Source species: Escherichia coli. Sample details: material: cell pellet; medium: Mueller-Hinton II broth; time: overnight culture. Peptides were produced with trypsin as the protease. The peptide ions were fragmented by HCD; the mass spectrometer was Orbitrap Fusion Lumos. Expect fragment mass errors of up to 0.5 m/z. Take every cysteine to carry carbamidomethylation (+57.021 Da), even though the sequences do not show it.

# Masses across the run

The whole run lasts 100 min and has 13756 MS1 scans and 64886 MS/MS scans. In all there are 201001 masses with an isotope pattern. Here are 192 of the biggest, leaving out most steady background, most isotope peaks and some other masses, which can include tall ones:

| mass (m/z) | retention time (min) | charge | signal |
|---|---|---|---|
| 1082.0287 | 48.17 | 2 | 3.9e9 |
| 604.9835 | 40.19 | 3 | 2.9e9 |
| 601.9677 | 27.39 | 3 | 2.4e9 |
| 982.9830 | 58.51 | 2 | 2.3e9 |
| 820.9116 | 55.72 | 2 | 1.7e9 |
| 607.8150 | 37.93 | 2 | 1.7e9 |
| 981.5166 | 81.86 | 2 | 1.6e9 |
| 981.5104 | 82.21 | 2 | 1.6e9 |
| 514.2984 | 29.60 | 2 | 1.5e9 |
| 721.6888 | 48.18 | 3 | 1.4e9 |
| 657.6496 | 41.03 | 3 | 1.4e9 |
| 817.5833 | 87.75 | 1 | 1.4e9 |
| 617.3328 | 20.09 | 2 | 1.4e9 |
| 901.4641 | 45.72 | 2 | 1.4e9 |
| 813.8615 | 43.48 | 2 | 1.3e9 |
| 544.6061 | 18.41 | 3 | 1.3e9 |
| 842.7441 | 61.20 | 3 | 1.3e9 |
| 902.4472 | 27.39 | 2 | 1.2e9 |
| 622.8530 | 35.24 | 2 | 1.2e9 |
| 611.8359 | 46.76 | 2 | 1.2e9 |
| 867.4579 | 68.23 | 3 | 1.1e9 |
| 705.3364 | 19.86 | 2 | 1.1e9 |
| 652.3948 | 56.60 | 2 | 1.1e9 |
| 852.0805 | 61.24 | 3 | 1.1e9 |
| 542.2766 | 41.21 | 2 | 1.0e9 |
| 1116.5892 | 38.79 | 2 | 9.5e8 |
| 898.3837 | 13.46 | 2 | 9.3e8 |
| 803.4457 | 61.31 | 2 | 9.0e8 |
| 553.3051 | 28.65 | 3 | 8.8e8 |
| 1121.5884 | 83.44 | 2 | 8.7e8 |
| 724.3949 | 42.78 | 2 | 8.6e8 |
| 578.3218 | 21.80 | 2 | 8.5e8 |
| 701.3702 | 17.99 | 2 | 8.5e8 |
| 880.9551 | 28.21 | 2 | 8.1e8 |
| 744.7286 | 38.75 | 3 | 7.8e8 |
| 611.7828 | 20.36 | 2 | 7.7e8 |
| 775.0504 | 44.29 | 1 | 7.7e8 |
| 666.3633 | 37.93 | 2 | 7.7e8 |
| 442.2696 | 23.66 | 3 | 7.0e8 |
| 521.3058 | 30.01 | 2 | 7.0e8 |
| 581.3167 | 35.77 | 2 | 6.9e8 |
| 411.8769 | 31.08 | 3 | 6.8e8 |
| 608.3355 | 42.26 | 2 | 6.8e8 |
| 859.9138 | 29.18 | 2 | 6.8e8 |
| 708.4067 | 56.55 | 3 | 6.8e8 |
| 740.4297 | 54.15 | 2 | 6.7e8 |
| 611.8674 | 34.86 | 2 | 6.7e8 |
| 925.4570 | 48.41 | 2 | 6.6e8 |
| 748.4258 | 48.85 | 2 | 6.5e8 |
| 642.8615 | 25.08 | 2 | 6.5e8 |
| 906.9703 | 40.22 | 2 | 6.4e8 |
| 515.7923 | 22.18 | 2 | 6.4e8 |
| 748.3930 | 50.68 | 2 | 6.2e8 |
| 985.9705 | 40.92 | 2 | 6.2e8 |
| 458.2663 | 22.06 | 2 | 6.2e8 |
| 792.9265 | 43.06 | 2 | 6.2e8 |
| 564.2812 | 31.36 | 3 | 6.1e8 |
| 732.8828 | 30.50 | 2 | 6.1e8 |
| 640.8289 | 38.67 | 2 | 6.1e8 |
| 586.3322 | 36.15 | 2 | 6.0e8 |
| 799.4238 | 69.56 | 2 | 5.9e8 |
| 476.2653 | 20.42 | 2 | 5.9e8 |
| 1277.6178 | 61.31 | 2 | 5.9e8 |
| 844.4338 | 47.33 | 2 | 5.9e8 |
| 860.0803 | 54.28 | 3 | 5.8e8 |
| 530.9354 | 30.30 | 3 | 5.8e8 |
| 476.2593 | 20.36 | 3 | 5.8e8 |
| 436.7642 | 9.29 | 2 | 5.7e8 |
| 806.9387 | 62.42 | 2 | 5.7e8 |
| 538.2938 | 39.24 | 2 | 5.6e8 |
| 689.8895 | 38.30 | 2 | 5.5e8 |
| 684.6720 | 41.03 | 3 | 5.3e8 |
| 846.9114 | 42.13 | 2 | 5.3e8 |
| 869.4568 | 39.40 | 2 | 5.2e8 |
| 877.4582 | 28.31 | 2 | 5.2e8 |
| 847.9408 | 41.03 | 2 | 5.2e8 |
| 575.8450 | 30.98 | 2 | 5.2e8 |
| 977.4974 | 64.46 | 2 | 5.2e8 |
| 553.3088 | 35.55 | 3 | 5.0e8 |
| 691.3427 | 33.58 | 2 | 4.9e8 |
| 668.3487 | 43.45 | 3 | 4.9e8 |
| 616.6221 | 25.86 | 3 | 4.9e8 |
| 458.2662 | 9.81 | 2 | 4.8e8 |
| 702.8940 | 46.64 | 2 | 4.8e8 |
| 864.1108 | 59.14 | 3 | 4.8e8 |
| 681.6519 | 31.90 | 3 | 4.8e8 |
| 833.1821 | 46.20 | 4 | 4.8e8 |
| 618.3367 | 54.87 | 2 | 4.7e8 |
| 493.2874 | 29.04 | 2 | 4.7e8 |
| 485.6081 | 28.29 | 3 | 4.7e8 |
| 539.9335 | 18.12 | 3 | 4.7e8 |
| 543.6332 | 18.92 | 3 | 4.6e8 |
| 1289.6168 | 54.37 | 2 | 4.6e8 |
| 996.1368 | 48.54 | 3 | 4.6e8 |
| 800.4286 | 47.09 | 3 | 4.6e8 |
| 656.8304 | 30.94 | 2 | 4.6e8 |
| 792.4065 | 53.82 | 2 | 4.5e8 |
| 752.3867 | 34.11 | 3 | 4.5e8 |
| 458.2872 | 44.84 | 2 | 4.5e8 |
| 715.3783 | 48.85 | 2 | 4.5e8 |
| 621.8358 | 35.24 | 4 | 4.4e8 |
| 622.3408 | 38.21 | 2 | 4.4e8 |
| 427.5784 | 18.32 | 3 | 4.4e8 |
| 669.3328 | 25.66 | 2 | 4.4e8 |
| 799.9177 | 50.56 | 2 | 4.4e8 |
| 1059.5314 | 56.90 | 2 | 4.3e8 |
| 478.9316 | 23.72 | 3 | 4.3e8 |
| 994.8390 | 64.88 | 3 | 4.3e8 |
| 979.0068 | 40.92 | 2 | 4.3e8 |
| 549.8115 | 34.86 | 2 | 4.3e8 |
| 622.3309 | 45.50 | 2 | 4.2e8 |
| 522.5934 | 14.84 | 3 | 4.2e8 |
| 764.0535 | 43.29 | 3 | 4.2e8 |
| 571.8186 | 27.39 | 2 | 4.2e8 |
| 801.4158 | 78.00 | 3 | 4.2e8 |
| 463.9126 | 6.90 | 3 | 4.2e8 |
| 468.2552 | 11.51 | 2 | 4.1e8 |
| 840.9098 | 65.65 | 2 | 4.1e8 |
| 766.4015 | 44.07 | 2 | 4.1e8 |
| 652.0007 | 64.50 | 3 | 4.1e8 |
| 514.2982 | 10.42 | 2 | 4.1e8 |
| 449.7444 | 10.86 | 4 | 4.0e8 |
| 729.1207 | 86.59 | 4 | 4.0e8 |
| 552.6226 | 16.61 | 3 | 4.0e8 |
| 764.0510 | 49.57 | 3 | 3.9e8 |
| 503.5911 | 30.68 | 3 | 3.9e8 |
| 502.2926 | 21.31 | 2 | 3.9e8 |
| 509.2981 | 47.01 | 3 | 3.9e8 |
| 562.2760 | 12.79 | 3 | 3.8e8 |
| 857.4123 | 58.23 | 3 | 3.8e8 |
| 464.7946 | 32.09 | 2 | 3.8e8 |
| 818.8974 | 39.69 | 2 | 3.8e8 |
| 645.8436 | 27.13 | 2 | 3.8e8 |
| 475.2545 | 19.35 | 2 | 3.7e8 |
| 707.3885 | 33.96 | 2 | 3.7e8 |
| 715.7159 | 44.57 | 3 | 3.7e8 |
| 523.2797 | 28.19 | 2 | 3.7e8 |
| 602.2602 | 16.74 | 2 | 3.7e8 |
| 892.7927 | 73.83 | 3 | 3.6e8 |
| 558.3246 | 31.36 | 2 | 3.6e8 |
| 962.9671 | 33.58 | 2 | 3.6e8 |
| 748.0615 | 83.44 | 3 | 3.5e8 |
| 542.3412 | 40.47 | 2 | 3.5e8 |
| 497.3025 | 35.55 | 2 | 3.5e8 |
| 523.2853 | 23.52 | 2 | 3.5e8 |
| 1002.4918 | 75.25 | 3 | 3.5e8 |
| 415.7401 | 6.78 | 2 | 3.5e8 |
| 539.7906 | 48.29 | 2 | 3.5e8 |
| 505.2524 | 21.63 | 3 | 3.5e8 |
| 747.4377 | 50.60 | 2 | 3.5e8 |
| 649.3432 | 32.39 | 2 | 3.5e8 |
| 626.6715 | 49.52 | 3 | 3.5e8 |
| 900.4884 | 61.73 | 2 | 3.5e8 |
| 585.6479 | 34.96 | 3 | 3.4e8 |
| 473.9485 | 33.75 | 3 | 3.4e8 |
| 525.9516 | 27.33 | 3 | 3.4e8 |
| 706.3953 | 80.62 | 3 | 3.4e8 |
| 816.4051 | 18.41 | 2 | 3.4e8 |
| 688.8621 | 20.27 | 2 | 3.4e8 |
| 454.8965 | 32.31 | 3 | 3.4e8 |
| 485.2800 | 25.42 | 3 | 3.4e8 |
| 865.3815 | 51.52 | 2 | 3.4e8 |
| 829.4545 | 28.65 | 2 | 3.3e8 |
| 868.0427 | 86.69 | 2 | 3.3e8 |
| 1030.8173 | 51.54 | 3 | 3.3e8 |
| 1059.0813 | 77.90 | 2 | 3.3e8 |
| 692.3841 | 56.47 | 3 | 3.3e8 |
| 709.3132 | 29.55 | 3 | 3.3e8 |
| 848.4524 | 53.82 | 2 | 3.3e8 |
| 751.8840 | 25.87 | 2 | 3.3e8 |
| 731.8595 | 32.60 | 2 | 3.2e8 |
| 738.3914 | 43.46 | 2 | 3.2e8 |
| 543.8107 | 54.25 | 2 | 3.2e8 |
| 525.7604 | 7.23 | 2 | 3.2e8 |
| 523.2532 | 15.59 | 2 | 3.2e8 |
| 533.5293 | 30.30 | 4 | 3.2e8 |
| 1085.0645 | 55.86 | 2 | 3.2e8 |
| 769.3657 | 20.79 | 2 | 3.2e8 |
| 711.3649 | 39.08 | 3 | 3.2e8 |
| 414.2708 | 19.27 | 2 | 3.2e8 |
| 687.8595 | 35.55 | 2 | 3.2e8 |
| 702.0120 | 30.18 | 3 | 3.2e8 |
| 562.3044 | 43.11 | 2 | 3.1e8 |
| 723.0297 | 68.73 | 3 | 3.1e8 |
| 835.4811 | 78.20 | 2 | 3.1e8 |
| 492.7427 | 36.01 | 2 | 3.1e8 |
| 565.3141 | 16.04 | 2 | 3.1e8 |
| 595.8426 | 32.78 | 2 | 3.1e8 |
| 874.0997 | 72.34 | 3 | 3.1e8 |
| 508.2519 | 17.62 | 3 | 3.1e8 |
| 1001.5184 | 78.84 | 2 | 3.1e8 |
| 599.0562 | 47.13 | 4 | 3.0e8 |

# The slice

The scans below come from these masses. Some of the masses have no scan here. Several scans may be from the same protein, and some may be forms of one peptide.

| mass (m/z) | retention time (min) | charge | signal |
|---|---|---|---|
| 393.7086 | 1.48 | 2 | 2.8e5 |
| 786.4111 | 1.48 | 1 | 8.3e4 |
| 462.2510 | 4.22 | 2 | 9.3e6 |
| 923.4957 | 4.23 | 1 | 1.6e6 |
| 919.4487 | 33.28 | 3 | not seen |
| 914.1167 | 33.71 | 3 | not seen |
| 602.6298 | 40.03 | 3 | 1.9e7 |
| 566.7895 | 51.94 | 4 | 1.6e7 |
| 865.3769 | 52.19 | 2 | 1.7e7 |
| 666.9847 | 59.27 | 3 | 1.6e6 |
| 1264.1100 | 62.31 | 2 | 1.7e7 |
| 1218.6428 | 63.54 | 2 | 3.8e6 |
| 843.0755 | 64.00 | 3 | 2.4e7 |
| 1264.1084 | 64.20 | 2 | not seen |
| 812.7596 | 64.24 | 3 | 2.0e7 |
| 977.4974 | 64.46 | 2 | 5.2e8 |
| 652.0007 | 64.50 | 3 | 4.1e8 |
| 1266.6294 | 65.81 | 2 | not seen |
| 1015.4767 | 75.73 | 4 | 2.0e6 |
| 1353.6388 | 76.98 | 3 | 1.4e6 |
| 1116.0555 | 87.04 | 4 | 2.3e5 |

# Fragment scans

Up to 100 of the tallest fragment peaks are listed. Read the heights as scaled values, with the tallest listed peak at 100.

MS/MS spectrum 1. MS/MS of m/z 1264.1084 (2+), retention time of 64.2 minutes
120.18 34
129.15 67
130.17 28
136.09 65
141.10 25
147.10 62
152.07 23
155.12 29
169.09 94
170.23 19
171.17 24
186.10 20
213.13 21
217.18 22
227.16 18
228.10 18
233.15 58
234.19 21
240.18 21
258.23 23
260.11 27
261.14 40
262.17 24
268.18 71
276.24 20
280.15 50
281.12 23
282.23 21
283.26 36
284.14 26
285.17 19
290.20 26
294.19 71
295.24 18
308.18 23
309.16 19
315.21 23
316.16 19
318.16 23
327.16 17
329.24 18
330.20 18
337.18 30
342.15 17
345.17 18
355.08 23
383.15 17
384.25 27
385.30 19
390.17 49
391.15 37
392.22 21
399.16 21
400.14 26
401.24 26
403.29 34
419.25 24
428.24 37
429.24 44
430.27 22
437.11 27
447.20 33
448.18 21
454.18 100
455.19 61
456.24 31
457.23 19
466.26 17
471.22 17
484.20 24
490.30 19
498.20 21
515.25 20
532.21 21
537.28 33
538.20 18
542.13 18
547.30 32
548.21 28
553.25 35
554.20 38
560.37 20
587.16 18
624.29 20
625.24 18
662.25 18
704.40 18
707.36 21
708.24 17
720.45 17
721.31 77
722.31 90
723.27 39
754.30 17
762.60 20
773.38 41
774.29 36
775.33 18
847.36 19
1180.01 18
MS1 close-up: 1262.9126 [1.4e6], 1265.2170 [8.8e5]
Peptide candidates:
1. LGPYEFICTGRPDEGIPAVCFK via the M+1 peak: 75%
2. none of these: 25%
Peak labels: immonium F at 120.18, y1-H2O at 129.15, immonium Y at 136.09, y1 at 147.10, b2 at 171.17, a3 at 240.18, b3 at 268.18, y2 at 294.19, y3 at 454.18, a5 at 532.21, y4 at 553.25, b5 at 560.37, y5 at 624.29, b6 at 707.36, y6 at 721.31

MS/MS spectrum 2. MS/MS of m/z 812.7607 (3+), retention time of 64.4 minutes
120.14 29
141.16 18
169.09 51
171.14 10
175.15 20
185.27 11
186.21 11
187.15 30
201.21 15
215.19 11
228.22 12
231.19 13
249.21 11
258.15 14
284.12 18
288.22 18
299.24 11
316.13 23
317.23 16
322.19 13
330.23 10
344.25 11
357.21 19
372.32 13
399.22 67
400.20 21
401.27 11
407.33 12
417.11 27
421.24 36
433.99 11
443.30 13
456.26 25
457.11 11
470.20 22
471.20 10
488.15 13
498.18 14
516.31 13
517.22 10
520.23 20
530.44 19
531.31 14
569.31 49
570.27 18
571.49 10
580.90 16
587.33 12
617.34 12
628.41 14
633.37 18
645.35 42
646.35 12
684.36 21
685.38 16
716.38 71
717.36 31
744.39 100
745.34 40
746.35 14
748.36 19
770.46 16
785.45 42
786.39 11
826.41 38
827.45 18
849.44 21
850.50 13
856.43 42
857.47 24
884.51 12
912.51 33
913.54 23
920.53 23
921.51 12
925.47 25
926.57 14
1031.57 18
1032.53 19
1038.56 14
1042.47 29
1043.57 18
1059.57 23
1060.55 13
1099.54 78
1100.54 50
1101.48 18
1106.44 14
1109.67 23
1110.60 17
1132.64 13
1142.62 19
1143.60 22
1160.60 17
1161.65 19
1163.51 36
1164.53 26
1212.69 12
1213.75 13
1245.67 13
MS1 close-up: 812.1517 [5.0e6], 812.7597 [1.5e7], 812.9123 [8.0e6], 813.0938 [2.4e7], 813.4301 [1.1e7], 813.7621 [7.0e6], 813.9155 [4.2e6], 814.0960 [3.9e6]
Peptide candidates:
1. LRGW[Trp->Kynurenin]QVPAFTLGGEATDIVVM[Oxidation]R: 85%
2. none of these: 15%
Peak labels: immonium F at 120.14, y1 at 175.15, a3 at 299.24, y2 at 322.19, y3 at 421.24, y4 at 520.23, b9++ at 530.44, b10++ at 580.90, a5 at 617.34, b11-H2O++ or b5-NH3 at 628.41, y5 at 633.37, b5 at 645.35, b5 isotope at 646.35, a6 at 716.38, b6 at 744.39, b6 isotope at 745.34, y6 at 748.36, b15-H2O++ at 785.45, y7 at 849.44, y7 isotope at 850.50, a8 at 884.51, b8 at 912.51, b8 isotope at 913.54, y8 at 920.53, y8 isotope at 921.51, a9 or y9-H2O at 1031.57, y9-NH3 at 1032.53, b9 at 1059.57, b9 isotope at 1060.55, y10 at 1106.44, a10 at 1132.64, b10-H2O at 1142.62, b10-NH3 at 1143.60, b10 at 1160.60, y11 at 1163.51, y11 isotope at 1164.53

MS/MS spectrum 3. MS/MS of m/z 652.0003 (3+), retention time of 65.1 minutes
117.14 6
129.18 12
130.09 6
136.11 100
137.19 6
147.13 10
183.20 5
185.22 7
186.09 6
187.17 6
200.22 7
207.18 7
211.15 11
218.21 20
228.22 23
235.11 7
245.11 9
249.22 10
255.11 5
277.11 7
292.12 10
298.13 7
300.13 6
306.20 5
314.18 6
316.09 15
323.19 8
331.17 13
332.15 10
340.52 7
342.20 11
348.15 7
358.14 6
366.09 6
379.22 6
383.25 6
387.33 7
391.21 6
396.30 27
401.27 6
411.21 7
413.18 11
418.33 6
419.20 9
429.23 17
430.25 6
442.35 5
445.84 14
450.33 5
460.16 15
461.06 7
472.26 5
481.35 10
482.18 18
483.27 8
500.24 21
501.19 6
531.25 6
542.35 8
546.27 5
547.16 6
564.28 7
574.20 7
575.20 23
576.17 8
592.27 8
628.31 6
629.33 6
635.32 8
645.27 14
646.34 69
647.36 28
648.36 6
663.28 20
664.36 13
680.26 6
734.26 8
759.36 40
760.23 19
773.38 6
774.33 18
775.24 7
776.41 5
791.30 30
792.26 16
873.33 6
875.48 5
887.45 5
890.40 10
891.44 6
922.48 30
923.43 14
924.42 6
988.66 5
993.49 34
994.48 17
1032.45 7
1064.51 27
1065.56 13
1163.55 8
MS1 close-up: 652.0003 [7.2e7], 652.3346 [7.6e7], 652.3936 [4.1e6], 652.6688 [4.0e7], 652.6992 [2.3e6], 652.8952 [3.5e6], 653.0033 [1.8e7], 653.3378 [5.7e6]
Peptide candidates:
1. VQNASYQVAAYLADEIAK: 99%
Peak labels: immonium Y at 136.11, y1 at 147.13, b2-NH3 at 211.15, y2 at 218.21, b2 at 228.22, y3 at 331.17, b3 at 342.20, b7++ or b4-NH3 at 396.30, b4 at 413.18, b8++ at 445.84, y4 at 460.16, b9++ at 481.35, b5-H2O at 482.18, b5 at 500.24, b5 isotope at 501.19, y5 at 575.20, y5 isotope at 576.17, y6-H2O at 628.31, b6-H2O at 645.27, y6 at 646.34, y6 isotope at 647.36, b6 at 663.28, y7 at 759.36, y7 isotope at 760.23, b7-H2O at 773.38, b7-NH3 at 774.33, b7-NH3 isotope at 775.24, b7 at 791.30, b7 isotope at 792.26, b8-NH3 at 873.33, b8 at 890.40, b8 isotope at 891.44, y8 at 922.48, y8 isotope at 923.43, y9 at 993.49, y9 isotope at 994.48, b10 at 1032.45, y10 at 1064.51, y10 isotope at 1065.56, y11 at 1163.55

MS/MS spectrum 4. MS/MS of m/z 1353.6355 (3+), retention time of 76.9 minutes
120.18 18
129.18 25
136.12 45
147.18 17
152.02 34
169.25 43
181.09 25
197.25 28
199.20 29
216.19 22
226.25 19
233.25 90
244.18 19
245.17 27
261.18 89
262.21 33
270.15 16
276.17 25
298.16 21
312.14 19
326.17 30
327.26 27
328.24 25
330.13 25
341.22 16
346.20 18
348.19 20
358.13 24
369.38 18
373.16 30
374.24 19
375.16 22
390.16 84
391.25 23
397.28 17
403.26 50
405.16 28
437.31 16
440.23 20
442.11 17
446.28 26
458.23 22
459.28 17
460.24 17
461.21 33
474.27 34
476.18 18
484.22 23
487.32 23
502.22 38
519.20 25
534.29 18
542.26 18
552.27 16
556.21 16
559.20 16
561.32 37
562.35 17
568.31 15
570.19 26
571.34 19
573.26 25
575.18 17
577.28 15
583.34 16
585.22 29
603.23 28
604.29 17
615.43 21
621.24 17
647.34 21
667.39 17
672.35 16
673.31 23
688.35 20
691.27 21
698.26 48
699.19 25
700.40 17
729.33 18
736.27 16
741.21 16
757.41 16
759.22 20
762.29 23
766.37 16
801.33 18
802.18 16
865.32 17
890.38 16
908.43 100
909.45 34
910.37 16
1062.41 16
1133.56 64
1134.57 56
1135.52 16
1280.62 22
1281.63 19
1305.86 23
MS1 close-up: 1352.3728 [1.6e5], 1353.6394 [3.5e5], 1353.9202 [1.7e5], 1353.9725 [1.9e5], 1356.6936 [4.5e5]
Peptide candidates:
1. M[Oxidation]IEACDENTIGVVPTFGVTYTGNYEFPQPLHDALDK via the M+1 peak: 65%
2. M[Oxidation]IEACDENTIGVVPTFGVTYTGNYEFPQ[Deamidated]PLHDALDK: 20%
3. none of these: 15%
Peak labels for the first candidate: immonium Y at 136.12, y1 at 147.18, a2 at 233.25, b2 at 261.18, y3 at 375.16, b3 at 390.16, b3 isotope at 391.25, y4 at 446.28, b4 at 461.21, y5 at 561.32, y5 isotope at 562.35, b5-H2O at 603.23, b5 at 621.24, y6 at 698.26, y6 isotope at 699.19, b6 at 736.27, b7 at 865.32, y8 at 908.43, y8 isotope at 909.45, b9-H2O at 1062.41, y10 at 1133.56, y10 isotope at 1134.57, y11 at 1280.62, y11 isotope at 1281.63, y23++ at 1305.86

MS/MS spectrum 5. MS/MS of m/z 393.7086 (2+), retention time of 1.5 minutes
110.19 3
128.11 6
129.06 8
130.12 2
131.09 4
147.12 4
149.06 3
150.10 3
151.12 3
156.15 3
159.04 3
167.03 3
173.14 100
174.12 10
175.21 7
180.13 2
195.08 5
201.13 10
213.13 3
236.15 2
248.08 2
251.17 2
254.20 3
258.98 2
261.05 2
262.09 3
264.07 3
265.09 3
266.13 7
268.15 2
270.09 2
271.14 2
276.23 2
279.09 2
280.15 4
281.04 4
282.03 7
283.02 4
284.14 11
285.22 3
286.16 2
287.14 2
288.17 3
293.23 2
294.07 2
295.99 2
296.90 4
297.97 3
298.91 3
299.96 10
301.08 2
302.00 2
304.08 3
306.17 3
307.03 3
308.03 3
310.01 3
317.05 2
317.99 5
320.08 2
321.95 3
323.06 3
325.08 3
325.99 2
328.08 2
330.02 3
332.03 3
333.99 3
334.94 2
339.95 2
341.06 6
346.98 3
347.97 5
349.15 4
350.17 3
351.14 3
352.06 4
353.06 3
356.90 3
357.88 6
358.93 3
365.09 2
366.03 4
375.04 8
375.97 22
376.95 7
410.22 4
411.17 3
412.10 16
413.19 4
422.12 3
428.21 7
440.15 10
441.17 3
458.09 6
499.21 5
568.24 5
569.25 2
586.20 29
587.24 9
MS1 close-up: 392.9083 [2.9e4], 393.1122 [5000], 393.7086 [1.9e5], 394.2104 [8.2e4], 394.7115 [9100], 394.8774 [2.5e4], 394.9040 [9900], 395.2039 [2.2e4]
Peptide candidates:
1. SISASGHK: 99%
Peak labels: y1 at 147.12, a2 at 173.14, b2 at 201.13, b3-H2O at 270.09, y2 at 284.14, b3 at 288.17, y4-H2O at 410.22, y5 at 499.21, y6 at 586.20, y6 isotope at 587.24

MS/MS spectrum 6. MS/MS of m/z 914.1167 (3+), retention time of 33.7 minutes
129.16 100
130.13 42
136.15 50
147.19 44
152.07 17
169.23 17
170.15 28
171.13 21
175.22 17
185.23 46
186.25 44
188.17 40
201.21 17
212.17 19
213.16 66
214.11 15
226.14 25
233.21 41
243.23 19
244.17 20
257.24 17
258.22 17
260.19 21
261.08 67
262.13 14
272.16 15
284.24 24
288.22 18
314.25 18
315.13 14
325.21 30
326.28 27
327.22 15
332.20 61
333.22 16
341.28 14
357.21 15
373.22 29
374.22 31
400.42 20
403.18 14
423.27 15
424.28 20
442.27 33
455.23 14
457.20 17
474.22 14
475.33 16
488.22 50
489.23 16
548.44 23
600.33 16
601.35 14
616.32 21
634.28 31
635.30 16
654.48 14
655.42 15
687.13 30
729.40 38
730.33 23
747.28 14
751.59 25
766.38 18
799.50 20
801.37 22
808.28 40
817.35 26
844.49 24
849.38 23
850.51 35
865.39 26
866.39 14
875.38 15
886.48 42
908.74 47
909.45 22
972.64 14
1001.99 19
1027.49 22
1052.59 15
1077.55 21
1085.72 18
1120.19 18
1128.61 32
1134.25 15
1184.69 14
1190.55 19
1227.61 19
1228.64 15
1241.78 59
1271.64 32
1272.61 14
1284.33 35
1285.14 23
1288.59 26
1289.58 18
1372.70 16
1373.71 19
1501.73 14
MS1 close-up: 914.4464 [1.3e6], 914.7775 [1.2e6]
Peptide candidates:
1. MEAAGKPTDKPNLVCGPVQICW[Trp->Kynurenin]HK: 85%
2. none of these: 15%
Peak labels: y1-H2O at 129.16, y1 at 147.19, a2 at 233.21, b2 at 261.08, y2 at 284.24, b3 at 332.20, y5++ at 374.22, b4 at 403.18, y3 at 474.22, y4-H2O at 616.32, y4 at 634.28, y4 isotope at 635.30, y5-H2O at 729.40, y5 at 747.28, y13++ at 808.28, y6 at 875.38, y9 at 1128.61, b21++ at 1134.25, y10-NH3 at 1271.64, y10-NH3 isotope at 1272.61, y10 at 1288.59, y10 isotope at 1289.58

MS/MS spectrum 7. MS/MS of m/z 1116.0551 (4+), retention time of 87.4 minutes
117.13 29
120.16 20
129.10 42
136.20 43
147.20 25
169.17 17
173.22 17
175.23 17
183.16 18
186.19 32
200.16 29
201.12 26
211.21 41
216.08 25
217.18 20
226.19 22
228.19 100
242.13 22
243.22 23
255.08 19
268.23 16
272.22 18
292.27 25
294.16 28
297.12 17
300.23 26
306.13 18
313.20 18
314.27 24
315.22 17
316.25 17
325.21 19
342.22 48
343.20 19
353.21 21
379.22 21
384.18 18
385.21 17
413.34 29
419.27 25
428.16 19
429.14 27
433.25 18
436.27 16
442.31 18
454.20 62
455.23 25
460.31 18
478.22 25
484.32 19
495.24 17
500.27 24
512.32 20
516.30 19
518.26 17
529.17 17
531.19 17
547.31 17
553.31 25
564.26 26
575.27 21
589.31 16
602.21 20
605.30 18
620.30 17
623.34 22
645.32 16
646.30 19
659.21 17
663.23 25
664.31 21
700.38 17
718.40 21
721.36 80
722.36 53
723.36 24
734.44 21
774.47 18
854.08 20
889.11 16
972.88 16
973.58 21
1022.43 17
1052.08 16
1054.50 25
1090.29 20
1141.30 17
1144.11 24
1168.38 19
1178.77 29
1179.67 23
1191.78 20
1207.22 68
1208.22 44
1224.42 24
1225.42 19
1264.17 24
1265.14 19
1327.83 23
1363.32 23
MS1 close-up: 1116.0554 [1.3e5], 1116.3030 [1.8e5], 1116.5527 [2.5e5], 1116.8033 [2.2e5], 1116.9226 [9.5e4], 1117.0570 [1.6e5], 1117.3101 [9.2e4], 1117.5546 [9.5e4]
Compared with scan 3, this peptide measures about 2507.21 Da heavier. Recurring here: that scan's b2, b3, b5, b6 and y1.
Peptide candidates:
1. VQNASYQVAAYLADEIAKLGPYEFICTGRPDEGIPAVCFK: 99%
Peak labels: immonium F at 120.16, y1-H2O at 129.10, immonium Y at 136.20, y1 at 147.20, a2 at 200.16, b2-NH3 at 211.21, b2 at 228.19, y2 at 294.16, b3-NH3 at 325.21, b3 at 342.22, y3 at 454.20, y3 isotope at 455.23, b5 at 500.27, y4 at 553.31, b6-H2O at 645.32, b6-NH3 at 646.30, b6 at 663.23, y6 at 721.36, y15++ at 854.08, y20++ at 1178.77, y21++ at 1207.22, y23++ at 1327.83, y24++ at 1363.32

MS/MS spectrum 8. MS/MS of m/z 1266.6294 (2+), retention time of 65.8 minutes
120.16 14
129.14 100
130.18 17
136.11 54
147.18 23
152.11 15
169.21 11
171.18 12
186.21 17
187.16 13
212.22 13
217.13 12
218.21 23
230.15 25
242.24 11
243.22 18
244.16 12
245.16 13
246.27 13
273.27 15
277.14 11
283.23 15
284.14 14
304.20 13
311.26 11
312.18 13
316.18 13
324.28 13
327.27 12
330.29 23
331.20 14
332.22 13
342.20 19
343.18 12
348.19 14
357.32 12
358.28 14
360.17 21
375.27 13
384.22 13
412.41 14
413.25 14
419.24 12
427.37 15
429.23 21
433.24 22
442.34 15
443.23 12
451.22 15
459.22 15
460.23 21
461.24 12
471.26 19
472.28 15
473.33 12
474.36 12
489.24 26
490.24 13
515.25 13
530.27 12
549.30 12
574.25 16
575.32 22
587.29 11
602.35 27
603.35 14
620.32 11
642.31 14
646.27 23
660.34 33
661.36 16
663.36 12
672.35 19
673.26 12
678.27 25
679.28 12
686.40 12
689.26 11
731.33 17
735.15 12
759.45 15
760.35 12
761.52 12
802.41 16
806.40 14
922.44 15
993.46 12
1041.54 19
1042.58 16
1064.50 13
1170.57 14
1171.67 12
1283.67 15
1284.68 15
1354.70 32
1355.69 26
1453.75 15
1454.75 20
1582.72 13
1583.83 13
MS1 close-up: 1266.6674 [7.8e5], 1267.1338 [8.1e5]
Compared with scan 3, this peptide measures about 578.27 Da heavier. The peaks in common include scan 3's y2, y4, y5, y6, y7, y8, y9 and y10. Shifted by that mass: scan 3's b2 to 806.40 (b7 here).
Peptide candidates:
1. EGYTKVQNASYQVAAYLADEIAK: 99%
Peak labels: y1-H2O at 129.14, immonium Y at 136.11, y1 at 147.18, y2 at 218.21, b4-H2O at 433.24, b4 at 451.22, y4 at 460.23, y5 at 575.32, y6 at 646.27, b6-H2O at 660.34, b6 at 678.27, b6 isotope at 679.28, y7 at 759.45, b7 at 806.40, y8 at 922.44, y9 at 993.46, y19++ at 1041.54, y10 at 1064.50, y13 at 1454.75

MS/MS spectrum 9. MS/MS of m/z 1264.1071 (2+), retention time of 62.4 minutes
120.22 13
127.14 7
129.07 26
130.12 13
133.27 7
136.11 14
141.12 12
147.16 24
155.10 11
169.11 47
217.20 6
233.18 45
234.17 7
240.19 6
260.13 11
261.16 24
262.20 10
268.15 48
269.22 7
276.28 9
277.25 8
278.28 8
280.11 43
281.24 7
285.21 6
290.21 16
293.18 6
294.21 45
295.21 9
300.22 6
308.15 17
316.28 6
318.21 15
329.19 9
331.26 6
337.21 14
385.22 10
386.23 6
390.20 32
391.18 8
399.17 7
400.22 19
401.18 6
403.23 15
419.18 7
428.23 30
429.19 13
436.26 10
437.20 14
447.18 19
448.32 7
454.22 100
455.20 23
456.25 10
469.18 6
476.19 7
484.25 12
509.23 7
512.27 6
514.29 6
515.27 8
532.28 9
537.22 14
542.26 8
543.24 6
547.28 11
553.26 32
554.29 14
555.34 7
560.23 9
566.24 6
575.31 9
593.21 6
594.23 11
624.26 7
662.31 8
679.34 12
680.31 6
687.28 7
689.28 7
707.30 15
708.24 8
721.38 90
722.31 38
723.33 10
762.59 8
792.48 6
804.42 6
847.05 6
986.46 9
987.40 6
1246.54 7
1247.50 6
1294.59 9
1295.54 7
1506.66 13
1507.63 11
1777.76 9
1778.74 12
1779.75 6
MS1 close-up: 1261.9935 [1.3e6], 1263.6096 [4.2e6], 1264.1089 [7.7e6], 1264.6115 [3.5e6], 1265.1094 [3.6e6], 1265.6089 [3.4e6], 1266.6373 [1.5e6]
Peptide candidates:
1. LGPYEFICTGRPDEGIPAVCFK via the M+1 peak: 90%
Peak labels: immonium F at 120.22, y1-H2O at 129.07, immonium Y at 136.11, y1 at 147.16, a3 at 240.19, b3 at 268.15, y2 at 294.21, a4 at 403.23, y3-H2O at 436.26, y3-NH3 at 437.20, y3 at 454.22, y3 isotope at 455.20, a5 at 532.28, b5-H2O at 542.26, y4 at 553.26, y4 isotope at 554.29, b5 at 560.23, y5 at 624.26, a6 at 679.34, b6-H2O at 689.28, b6 at 707.30, b6 isotope at 708.24, y6 at 721.38, y6 isotope at 722.31, a7 at 792.48, b11 at 1294.59, b11 isotope at 1295.54, b13 at 1506.66, b13 isotope at 1507.63

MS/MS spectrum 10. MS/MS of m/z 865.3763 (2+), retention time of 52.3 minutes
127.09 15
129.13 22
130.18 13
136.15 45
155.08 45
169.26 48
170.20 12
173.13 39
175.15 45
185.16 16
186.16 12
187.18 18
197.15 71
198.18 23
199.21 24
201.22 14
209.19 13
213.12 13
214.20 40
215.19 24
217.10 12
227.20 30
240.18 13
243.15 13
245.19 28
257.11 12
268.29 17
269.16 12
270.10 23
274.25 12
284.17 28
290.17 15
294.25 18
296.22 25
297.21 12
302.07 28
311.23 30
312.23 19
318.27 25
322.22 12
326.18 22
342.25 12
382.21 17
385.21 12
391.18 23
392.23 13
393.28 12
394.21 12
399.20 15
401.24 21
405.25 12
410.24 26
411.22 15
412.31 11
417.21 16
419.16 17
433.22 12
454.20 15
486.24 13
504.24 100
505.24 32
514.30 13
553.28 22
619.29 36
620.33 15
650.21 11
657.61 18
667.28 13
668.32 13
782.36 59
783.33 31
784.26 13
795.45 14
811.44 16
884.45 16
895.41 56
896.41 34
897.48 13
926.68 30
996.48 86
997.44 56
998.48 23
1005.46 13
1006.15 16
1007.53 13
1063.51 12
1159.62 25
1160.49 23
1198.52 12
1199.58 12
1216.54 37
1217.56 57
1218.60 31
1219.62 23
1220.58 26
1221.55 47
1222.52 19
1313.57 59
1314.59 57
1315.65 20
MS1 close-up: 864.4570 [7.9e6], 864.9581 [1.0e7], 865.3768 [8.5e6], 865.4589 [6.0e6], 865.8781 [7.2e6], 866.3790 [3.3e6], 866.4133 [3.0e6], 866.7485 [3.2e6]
Peptide candidates:
1. DGEDPGYTLYDLSER: 90%
Peak labels: immonium Y at 136.15, b2-H2O at 155.08, b2 at 173.13, y1 at 175.15, b3-H2O at 284.17, b3 at 302.07, y3 at 391.18, b4-H2O at 399.20, b4 at 417.21, y4-H2O or a5 at 486.24, y4 at 504.24, y4 isotope at 505.24, b5 at 514.30, y5 at 619.29, y5 isotope at 620.33, y6 at 782.36, y6 isotope at 783.33, y7 at 895.41, y7 isotope at 896.41, y8 at 996.48, y8 isotope at 997.44, y9 at 1159.62, y10-H2O or a11 at 1198.52, y10 at 1216.54, y11 at 1313.57, y11 isotope at 1314.59

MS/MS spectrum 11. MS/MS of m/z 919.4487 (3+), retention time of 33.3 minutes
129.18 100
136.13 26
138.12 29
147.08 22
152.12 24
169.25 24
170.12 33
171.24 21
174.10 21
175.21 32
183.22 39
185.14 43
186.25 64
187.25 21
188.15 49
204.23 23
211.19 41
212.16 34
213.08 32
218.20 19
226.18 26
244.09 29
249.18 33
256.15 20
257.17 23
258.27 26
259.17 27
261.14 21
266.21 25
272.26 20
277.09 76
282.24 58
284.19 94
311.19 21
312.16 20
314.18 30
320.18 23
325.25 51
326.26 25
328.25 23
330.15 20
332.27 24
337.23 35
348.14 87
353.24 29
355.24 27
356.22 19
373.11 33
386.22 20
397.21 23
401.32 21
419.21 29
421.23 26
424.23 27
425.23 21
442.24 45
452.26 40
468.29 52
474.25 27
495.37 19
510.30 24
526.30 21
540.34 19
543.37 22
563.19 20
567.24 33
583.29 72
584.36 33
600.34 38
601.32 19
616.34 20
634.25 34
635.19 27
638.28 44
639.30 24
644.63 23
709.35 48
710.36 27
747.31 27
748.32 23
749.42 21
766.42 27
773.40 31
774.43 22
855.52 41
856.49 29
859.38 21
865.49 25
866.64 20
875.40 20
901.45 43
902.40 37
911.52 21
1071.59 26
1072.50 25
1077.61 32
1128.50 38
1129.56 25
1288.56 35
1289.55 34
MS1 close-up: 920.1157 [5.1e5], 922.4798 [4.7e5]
Compared with scan 6, this peptide measures about 16.00 Da heavier. The peaks in common include scan 6's y1, y2, y3, y4, y5, y6, y9 and y10. Moved by the same mass: that scan's b2 to 277.09, b3 to 348.14, b4 to 419.21.
Peptide candidates:
1. M[Oxidation]EAAGKPTDKPNLVCGPVQICW[Trp->Kynurenin]HK: 90%
Peak labels: y1-H2O at 129.18, y1 at 147.08, a2 at 249.18, y2-H2O at 266.21, b2 at 277.09, y2 at 284.19, a3 at 320.18, b3-H2O at 330.15, b3 at 348.14, b4 at 419.21, y3 at 474.25, y4 at 634.25, y5 at 747.31, y6 at 875.40, y8 at 1071.59, y9 at 1128.50, y9 isotope at 1129.56, y10 at 1288.56, y10 isotope at 1289.55

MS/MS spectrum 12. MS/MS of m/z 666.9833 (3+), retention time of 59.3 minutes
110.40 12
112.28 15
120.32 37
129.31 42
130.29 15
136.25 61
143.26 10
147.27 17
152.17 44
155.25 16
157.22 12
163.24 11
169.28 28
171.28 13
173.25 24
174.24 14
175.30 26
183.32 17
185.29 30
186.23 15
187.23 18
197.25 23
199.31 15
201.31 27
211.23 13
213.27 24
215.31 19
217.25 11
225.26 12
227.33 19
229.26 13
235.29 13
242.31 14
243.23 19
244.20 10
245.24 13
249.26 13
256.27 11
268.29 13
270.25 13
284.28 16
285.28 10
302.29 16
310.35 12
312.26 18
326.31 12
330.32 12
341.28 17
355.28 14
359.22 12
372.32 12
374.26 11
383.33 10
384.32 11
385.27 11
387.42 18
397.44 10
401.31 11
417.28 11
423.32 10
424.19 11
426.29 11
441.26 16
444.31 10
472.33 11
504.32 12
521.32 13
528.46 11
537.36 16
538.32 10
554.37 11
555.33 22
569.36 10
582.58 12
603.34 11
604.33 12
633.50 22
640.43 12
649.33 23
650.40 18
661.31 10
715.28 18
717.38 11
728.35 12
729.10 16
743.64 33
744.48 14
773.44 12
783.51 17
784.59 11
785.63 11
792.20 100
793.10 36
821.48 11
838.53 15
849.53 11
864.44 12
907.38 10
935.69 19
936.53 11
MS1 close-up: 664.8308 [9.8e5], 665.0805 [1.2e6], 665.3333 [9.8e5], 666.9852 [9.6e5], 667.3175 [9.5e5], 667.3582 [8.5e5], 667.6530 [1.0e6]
Peptide candidates:
1. DGEDPGYTLYDLSERLR: 99%
Peak labels: immonium Y at 136.25, y1 at 175.30, y3 at 444.31, y10++ at 633.50, y12++ at 743.64, y6 at 773.44, y13++ at 792.20, y14++ at 849.53

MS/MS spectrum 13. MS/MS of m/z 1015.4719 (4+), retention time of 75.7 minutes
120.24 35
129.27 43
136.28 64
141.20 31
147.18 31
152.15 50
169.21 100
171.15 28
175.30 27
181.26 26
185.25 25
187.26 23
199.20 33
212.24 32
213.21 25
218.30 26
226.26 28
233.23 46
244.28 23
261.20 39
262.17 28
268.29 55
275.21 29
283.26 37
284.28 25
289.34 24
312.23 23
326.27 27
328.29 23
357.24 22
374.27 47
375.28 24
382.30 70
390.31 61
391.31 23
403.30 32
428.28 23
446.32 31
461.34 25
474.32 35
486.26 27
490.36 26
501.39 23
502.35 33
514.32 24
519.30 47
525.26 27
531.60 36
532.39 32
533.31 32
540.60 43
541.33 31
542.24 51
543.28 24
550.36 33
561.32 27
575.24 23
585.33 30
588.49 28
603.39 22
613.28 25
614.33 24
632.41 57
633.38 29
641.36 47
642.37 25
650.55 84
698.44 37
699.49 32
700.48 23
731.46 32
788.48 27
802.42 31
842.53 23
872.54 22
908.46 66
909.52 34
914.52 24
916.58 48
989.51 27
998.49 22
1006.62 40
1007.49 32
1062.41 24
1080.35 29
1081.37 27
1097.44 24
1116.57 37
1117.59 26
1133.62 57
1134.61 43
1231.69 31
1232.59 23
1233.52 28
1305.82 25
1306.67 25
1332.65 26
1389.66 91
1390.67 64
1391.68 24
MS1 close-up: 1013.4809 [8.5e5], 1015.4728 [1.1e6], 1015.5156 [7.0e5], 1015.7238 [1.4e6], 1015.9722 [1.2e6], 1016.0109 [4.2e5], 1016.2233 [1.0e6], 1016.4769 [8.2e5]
Peptide candidates:
1. M[Oxidation]IEACDENTIGVVPTFGVTYTGNYEFPQ[Deamidated]PLHDALDK: 85%
2. M[Oxidation]IEACDENTIGVVPTFGVTYTGNYEFPQPLHDALDK via the M+1 peak: 5%
A deamidated peptide is hard to tell from a heavier isotope of the unmodified one.
Peak labels for the first candidate: immonium F at 120.24, immonium Y at 136.28, y1 at 147.18, a2 at 233.23, b2 at 261.20, y2 at 262.17, y3-H2O at 357.24, y3 at 375.28, b3 at 390.31, b3 isotope at 391.31, y4-H2O at 428.28, y4 at 446.32, b4 at 461.34, y9++ at 519.30, y5 at 561.32, y11++ at 641.36, y6 at 698.44, y8 at 908.46, y8 isotope at 909.52, b9-H2O at 1062.41, b9 at 1080.35, y20++ at 1133.62, y10 at 1134.61, b11-NH3 at 1233.52, b12-NH3 at 1332.65, b25++ at 1389.66

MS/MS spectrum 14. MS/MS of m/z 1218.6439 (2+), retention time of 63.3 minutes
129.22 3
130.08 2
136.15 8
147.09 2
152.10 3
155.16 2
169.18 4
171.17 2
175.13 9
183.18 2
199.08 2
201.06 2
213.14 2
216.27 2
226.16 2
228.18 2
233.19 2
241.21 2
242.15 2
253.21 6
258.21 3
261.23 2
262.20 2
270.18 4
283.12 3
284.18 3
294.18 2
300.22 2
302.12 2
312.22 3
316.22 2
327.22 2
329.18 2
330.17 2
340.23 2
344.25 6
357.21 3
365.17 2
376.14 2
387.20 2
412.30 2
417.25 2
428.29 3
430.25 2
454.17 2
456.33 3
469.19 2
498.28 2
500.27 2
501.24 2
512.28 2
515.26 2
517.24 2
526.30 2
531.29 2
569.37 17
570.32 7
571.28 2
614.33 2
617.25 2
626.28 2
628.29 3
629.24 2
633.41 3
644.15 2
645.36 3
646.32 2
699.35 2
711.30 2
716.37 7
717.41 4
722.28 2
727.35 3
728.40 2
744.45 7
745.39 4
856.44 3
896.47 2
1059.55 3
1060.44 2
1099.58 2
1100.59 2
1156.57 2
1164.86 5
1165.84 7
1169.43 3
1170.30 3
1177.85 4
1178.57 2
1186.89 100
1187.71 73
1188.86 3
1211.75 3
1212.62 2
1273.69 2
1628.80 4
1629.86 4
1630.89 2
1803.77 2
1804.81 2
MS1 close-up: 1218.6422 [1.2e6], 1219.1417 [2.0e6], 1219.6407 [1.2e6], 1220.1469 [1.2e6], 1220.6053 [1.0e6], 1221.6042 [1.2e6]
Peptide candidates:
1. LRGW[Trp->Kynurenin]QVPAFTLGGEATDIVVM[Oxidation]R: 40%
2. none of these: 60%
Peak labels: y1 at 175.13, b2-NH3 at 253.21, b2 at 270.18, b3 at 327.22, b4-NH3 at 500.27, b4 at 517.24, b5-NH3 at 628.29, y5 at 633.41, b5 at 645.36, b5 isotope at 646.32, a6 at 716.37, b6-NH3 at 727.35, b6 at 744.45, b6 isotope at 745.39, b9 at 1059.55

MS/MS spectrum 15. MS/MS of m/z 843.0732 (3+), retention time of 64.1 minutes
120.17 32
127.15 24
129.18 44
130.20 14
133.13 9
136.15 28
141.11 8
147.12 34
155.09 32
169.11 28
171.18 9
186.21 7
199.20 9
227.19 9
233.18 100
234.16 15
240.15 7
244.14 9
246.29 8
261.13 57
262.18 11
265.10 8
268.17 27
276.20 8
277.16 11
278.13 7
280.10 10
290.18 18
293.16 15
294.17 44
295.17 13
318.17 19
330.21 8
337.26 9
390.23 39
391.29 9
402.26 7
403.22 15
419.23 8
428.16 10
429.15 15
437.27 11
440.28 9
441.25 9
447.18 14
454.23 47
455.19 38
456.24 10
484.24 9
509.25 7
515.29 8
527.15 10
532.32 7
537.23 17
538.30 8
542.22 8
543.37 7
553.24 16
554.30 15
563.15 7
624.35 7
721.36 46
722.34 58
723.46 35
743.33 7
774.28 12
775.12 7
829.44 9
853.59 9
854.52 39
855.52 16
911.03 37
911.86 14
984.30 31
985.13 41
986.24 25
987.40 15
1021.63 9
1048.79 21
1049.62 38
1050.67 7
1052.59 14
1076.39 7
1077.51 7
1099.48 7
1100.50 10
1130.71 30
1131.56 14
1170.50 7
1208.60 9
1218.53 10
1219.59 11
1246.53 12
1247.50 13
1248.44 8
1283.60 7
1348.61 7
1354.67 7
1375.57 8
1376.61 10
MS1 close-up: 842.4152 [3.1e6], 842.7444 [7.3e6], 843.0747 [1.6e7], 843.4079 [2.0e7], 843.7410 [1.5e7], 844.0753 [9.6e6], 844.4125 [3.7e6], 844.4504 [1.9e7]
Peptide candidates: unidentified

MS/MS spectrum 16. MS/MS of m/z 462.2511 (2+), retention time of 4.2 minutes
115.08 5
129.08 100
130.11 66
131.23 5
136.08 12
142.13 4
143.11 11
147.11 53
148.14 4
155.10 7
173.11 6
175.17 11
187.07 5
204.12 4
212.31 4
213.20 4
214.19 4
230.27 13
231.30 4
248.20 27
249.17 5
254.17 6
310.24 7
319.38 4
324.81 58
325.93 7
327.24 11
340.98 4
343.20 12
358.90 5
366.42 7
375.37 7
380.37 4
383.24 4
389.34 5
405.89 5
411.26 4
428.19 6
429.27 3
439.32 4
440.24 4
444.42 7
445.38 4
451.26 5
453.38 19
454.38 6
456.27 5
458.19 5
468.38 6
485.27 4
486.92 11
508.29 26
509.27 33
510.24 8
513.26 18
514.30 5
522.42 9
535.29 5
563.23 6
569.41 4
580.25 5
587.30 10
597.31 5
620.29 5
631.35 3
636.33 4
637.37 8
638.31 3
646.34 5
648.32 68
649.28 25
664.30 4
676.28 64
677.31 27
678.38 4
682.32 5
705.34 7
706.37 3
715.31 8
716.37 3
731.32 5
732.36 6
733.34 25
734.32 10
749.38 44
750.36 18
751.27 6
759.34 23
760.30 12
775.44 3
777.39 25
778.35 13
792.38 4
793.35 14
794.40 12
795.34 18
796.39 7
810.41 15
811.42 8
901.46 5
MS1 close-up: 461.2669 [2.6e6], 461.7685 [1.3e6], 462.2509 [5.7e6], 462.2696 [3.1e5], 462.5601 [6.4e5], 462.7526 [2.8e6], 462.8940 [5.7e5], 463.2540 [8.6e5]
Peptide candidates:
1. LGREGYTK: 99%
Peak labels: y1-H2O at 129.08, immonium Y at 136.08, a2 at 143.11, y1 at 147.11, y2 at 248.20, b3-NH3 at 310.24, b3 at 327.24, y3 at 411.26, b4-NH3 at 439.32, y4-NH3 at 451.26, prec-H2O++ at 453.38, b4 at 456.27, b5 at 513.26, b5 isotope at 514.30, y5-NH3 at 580.25, y5 at 597.31, b6 at 676.28, b6 isotope at 677.31, b7-H2O at 759.34, b7-H2O isotope at 760.30, b7 at 777.39, b7 isotope at 778.35, y7-H2O at 792.38, y7-NH3 at 793.35, y7 at 810.41, y7 isotope at 811.42

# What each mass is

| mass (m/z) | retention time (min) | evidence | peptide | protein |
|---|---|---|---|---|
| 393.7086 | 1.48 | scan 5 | SISASGHK | gadB (or a close relative) |
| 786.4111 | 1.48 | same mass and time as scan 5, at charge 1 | SISASGHK | gadB (or a close relative) |
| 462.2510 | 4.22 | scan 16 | LGREGYTK | gadB (or a close relative) |
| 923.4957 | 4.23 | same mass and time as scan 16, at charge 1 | LGREGYTK | gadB (or a close relative) |
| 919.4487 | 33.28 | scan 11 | M[Oxidation]EAAGKPTDKPNLVCGPVQICW[Trp->Kynurenin]HK | gadB (or a close relative) |
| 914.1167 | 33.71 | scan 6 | MEAAGKPTDKPNLVCGPVQICW[Trp->Kynurenin]HK | gadB (or a close relative) |
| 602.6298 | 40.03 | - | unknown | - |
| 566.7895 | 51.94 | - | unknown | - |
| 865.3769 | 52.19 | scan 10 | DGEDPGYTLYDLSER | gadB (or a close relative) |
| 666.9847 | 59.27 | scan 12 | DGEDPGYTLYDLSERLR | gadB (or a close relative) |
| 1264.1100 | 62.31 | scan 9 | LGPYEFICTGRPDEGIPAVCFK via the M+1 peak | gadB (or a close relative) |
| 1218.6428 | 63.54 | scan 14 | LRGW[Trp->Kynurenin]QVPAFTLGGEATDIVVM[Oxidation]R (only a guess) | gadB (or a close relative), if the peptide is right |
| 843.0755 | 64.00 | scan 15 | unknown | - |
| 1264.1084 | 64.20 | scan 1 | LGPYEFICTGRPDEGIPAVCFK via the M+1 peak (uncertain) | gadB (or a close relative), if the peptide is right |
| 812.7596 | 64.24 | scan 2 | LRGW[Trp->Kynurenin]QVPAFTLGGEATDIVVM[Oxidation]R | gadB (or a close relative) |
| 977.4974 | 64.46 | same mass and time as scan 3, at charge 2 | VQNASYQVAAYLADEIAK | gadB (or a close relative) |
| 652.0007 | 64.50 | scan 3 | VQNASYQVAAYLADEIAK | gadB (or a close relative) |
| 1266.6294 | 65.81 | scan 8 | EGYTKVQNASYQVAAYLADEIAK | gadB (or a close relative) |
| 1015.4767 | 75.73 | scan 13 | M[Oxidation]IEACDENTIGVVPTFGVTYTGNYEFPQ[Deamidated]PLHDALDK | gadB (or a close relative) |
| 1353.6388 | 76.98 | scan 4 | M[Oxidation]IEACDENTIGVVPTFGVTYTGNYEFPQPLHDALDK via the M+1 peak (uncertain) | gadB (or a close relative), if the peptide is right |
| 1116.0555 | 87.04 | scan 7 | VQNASYQVAAYLADEIAKLGPYEFICTGRPDEGIPAVCFK | gadB (or a close relative) |

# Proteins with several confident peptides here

- Scans 2, 3, 5, 6, 7, 8, 9, 10, 11, 12, 13 and 16: 11 peptides of Glutamate decarboxylase beta (gadB, P69911). These scans cover residues 145-168, 194-229, 269-276, 334-381 and 384-422 of its 466 residues. Each could also come from a close relative. Scans 1, 4 and 14 may belong here too.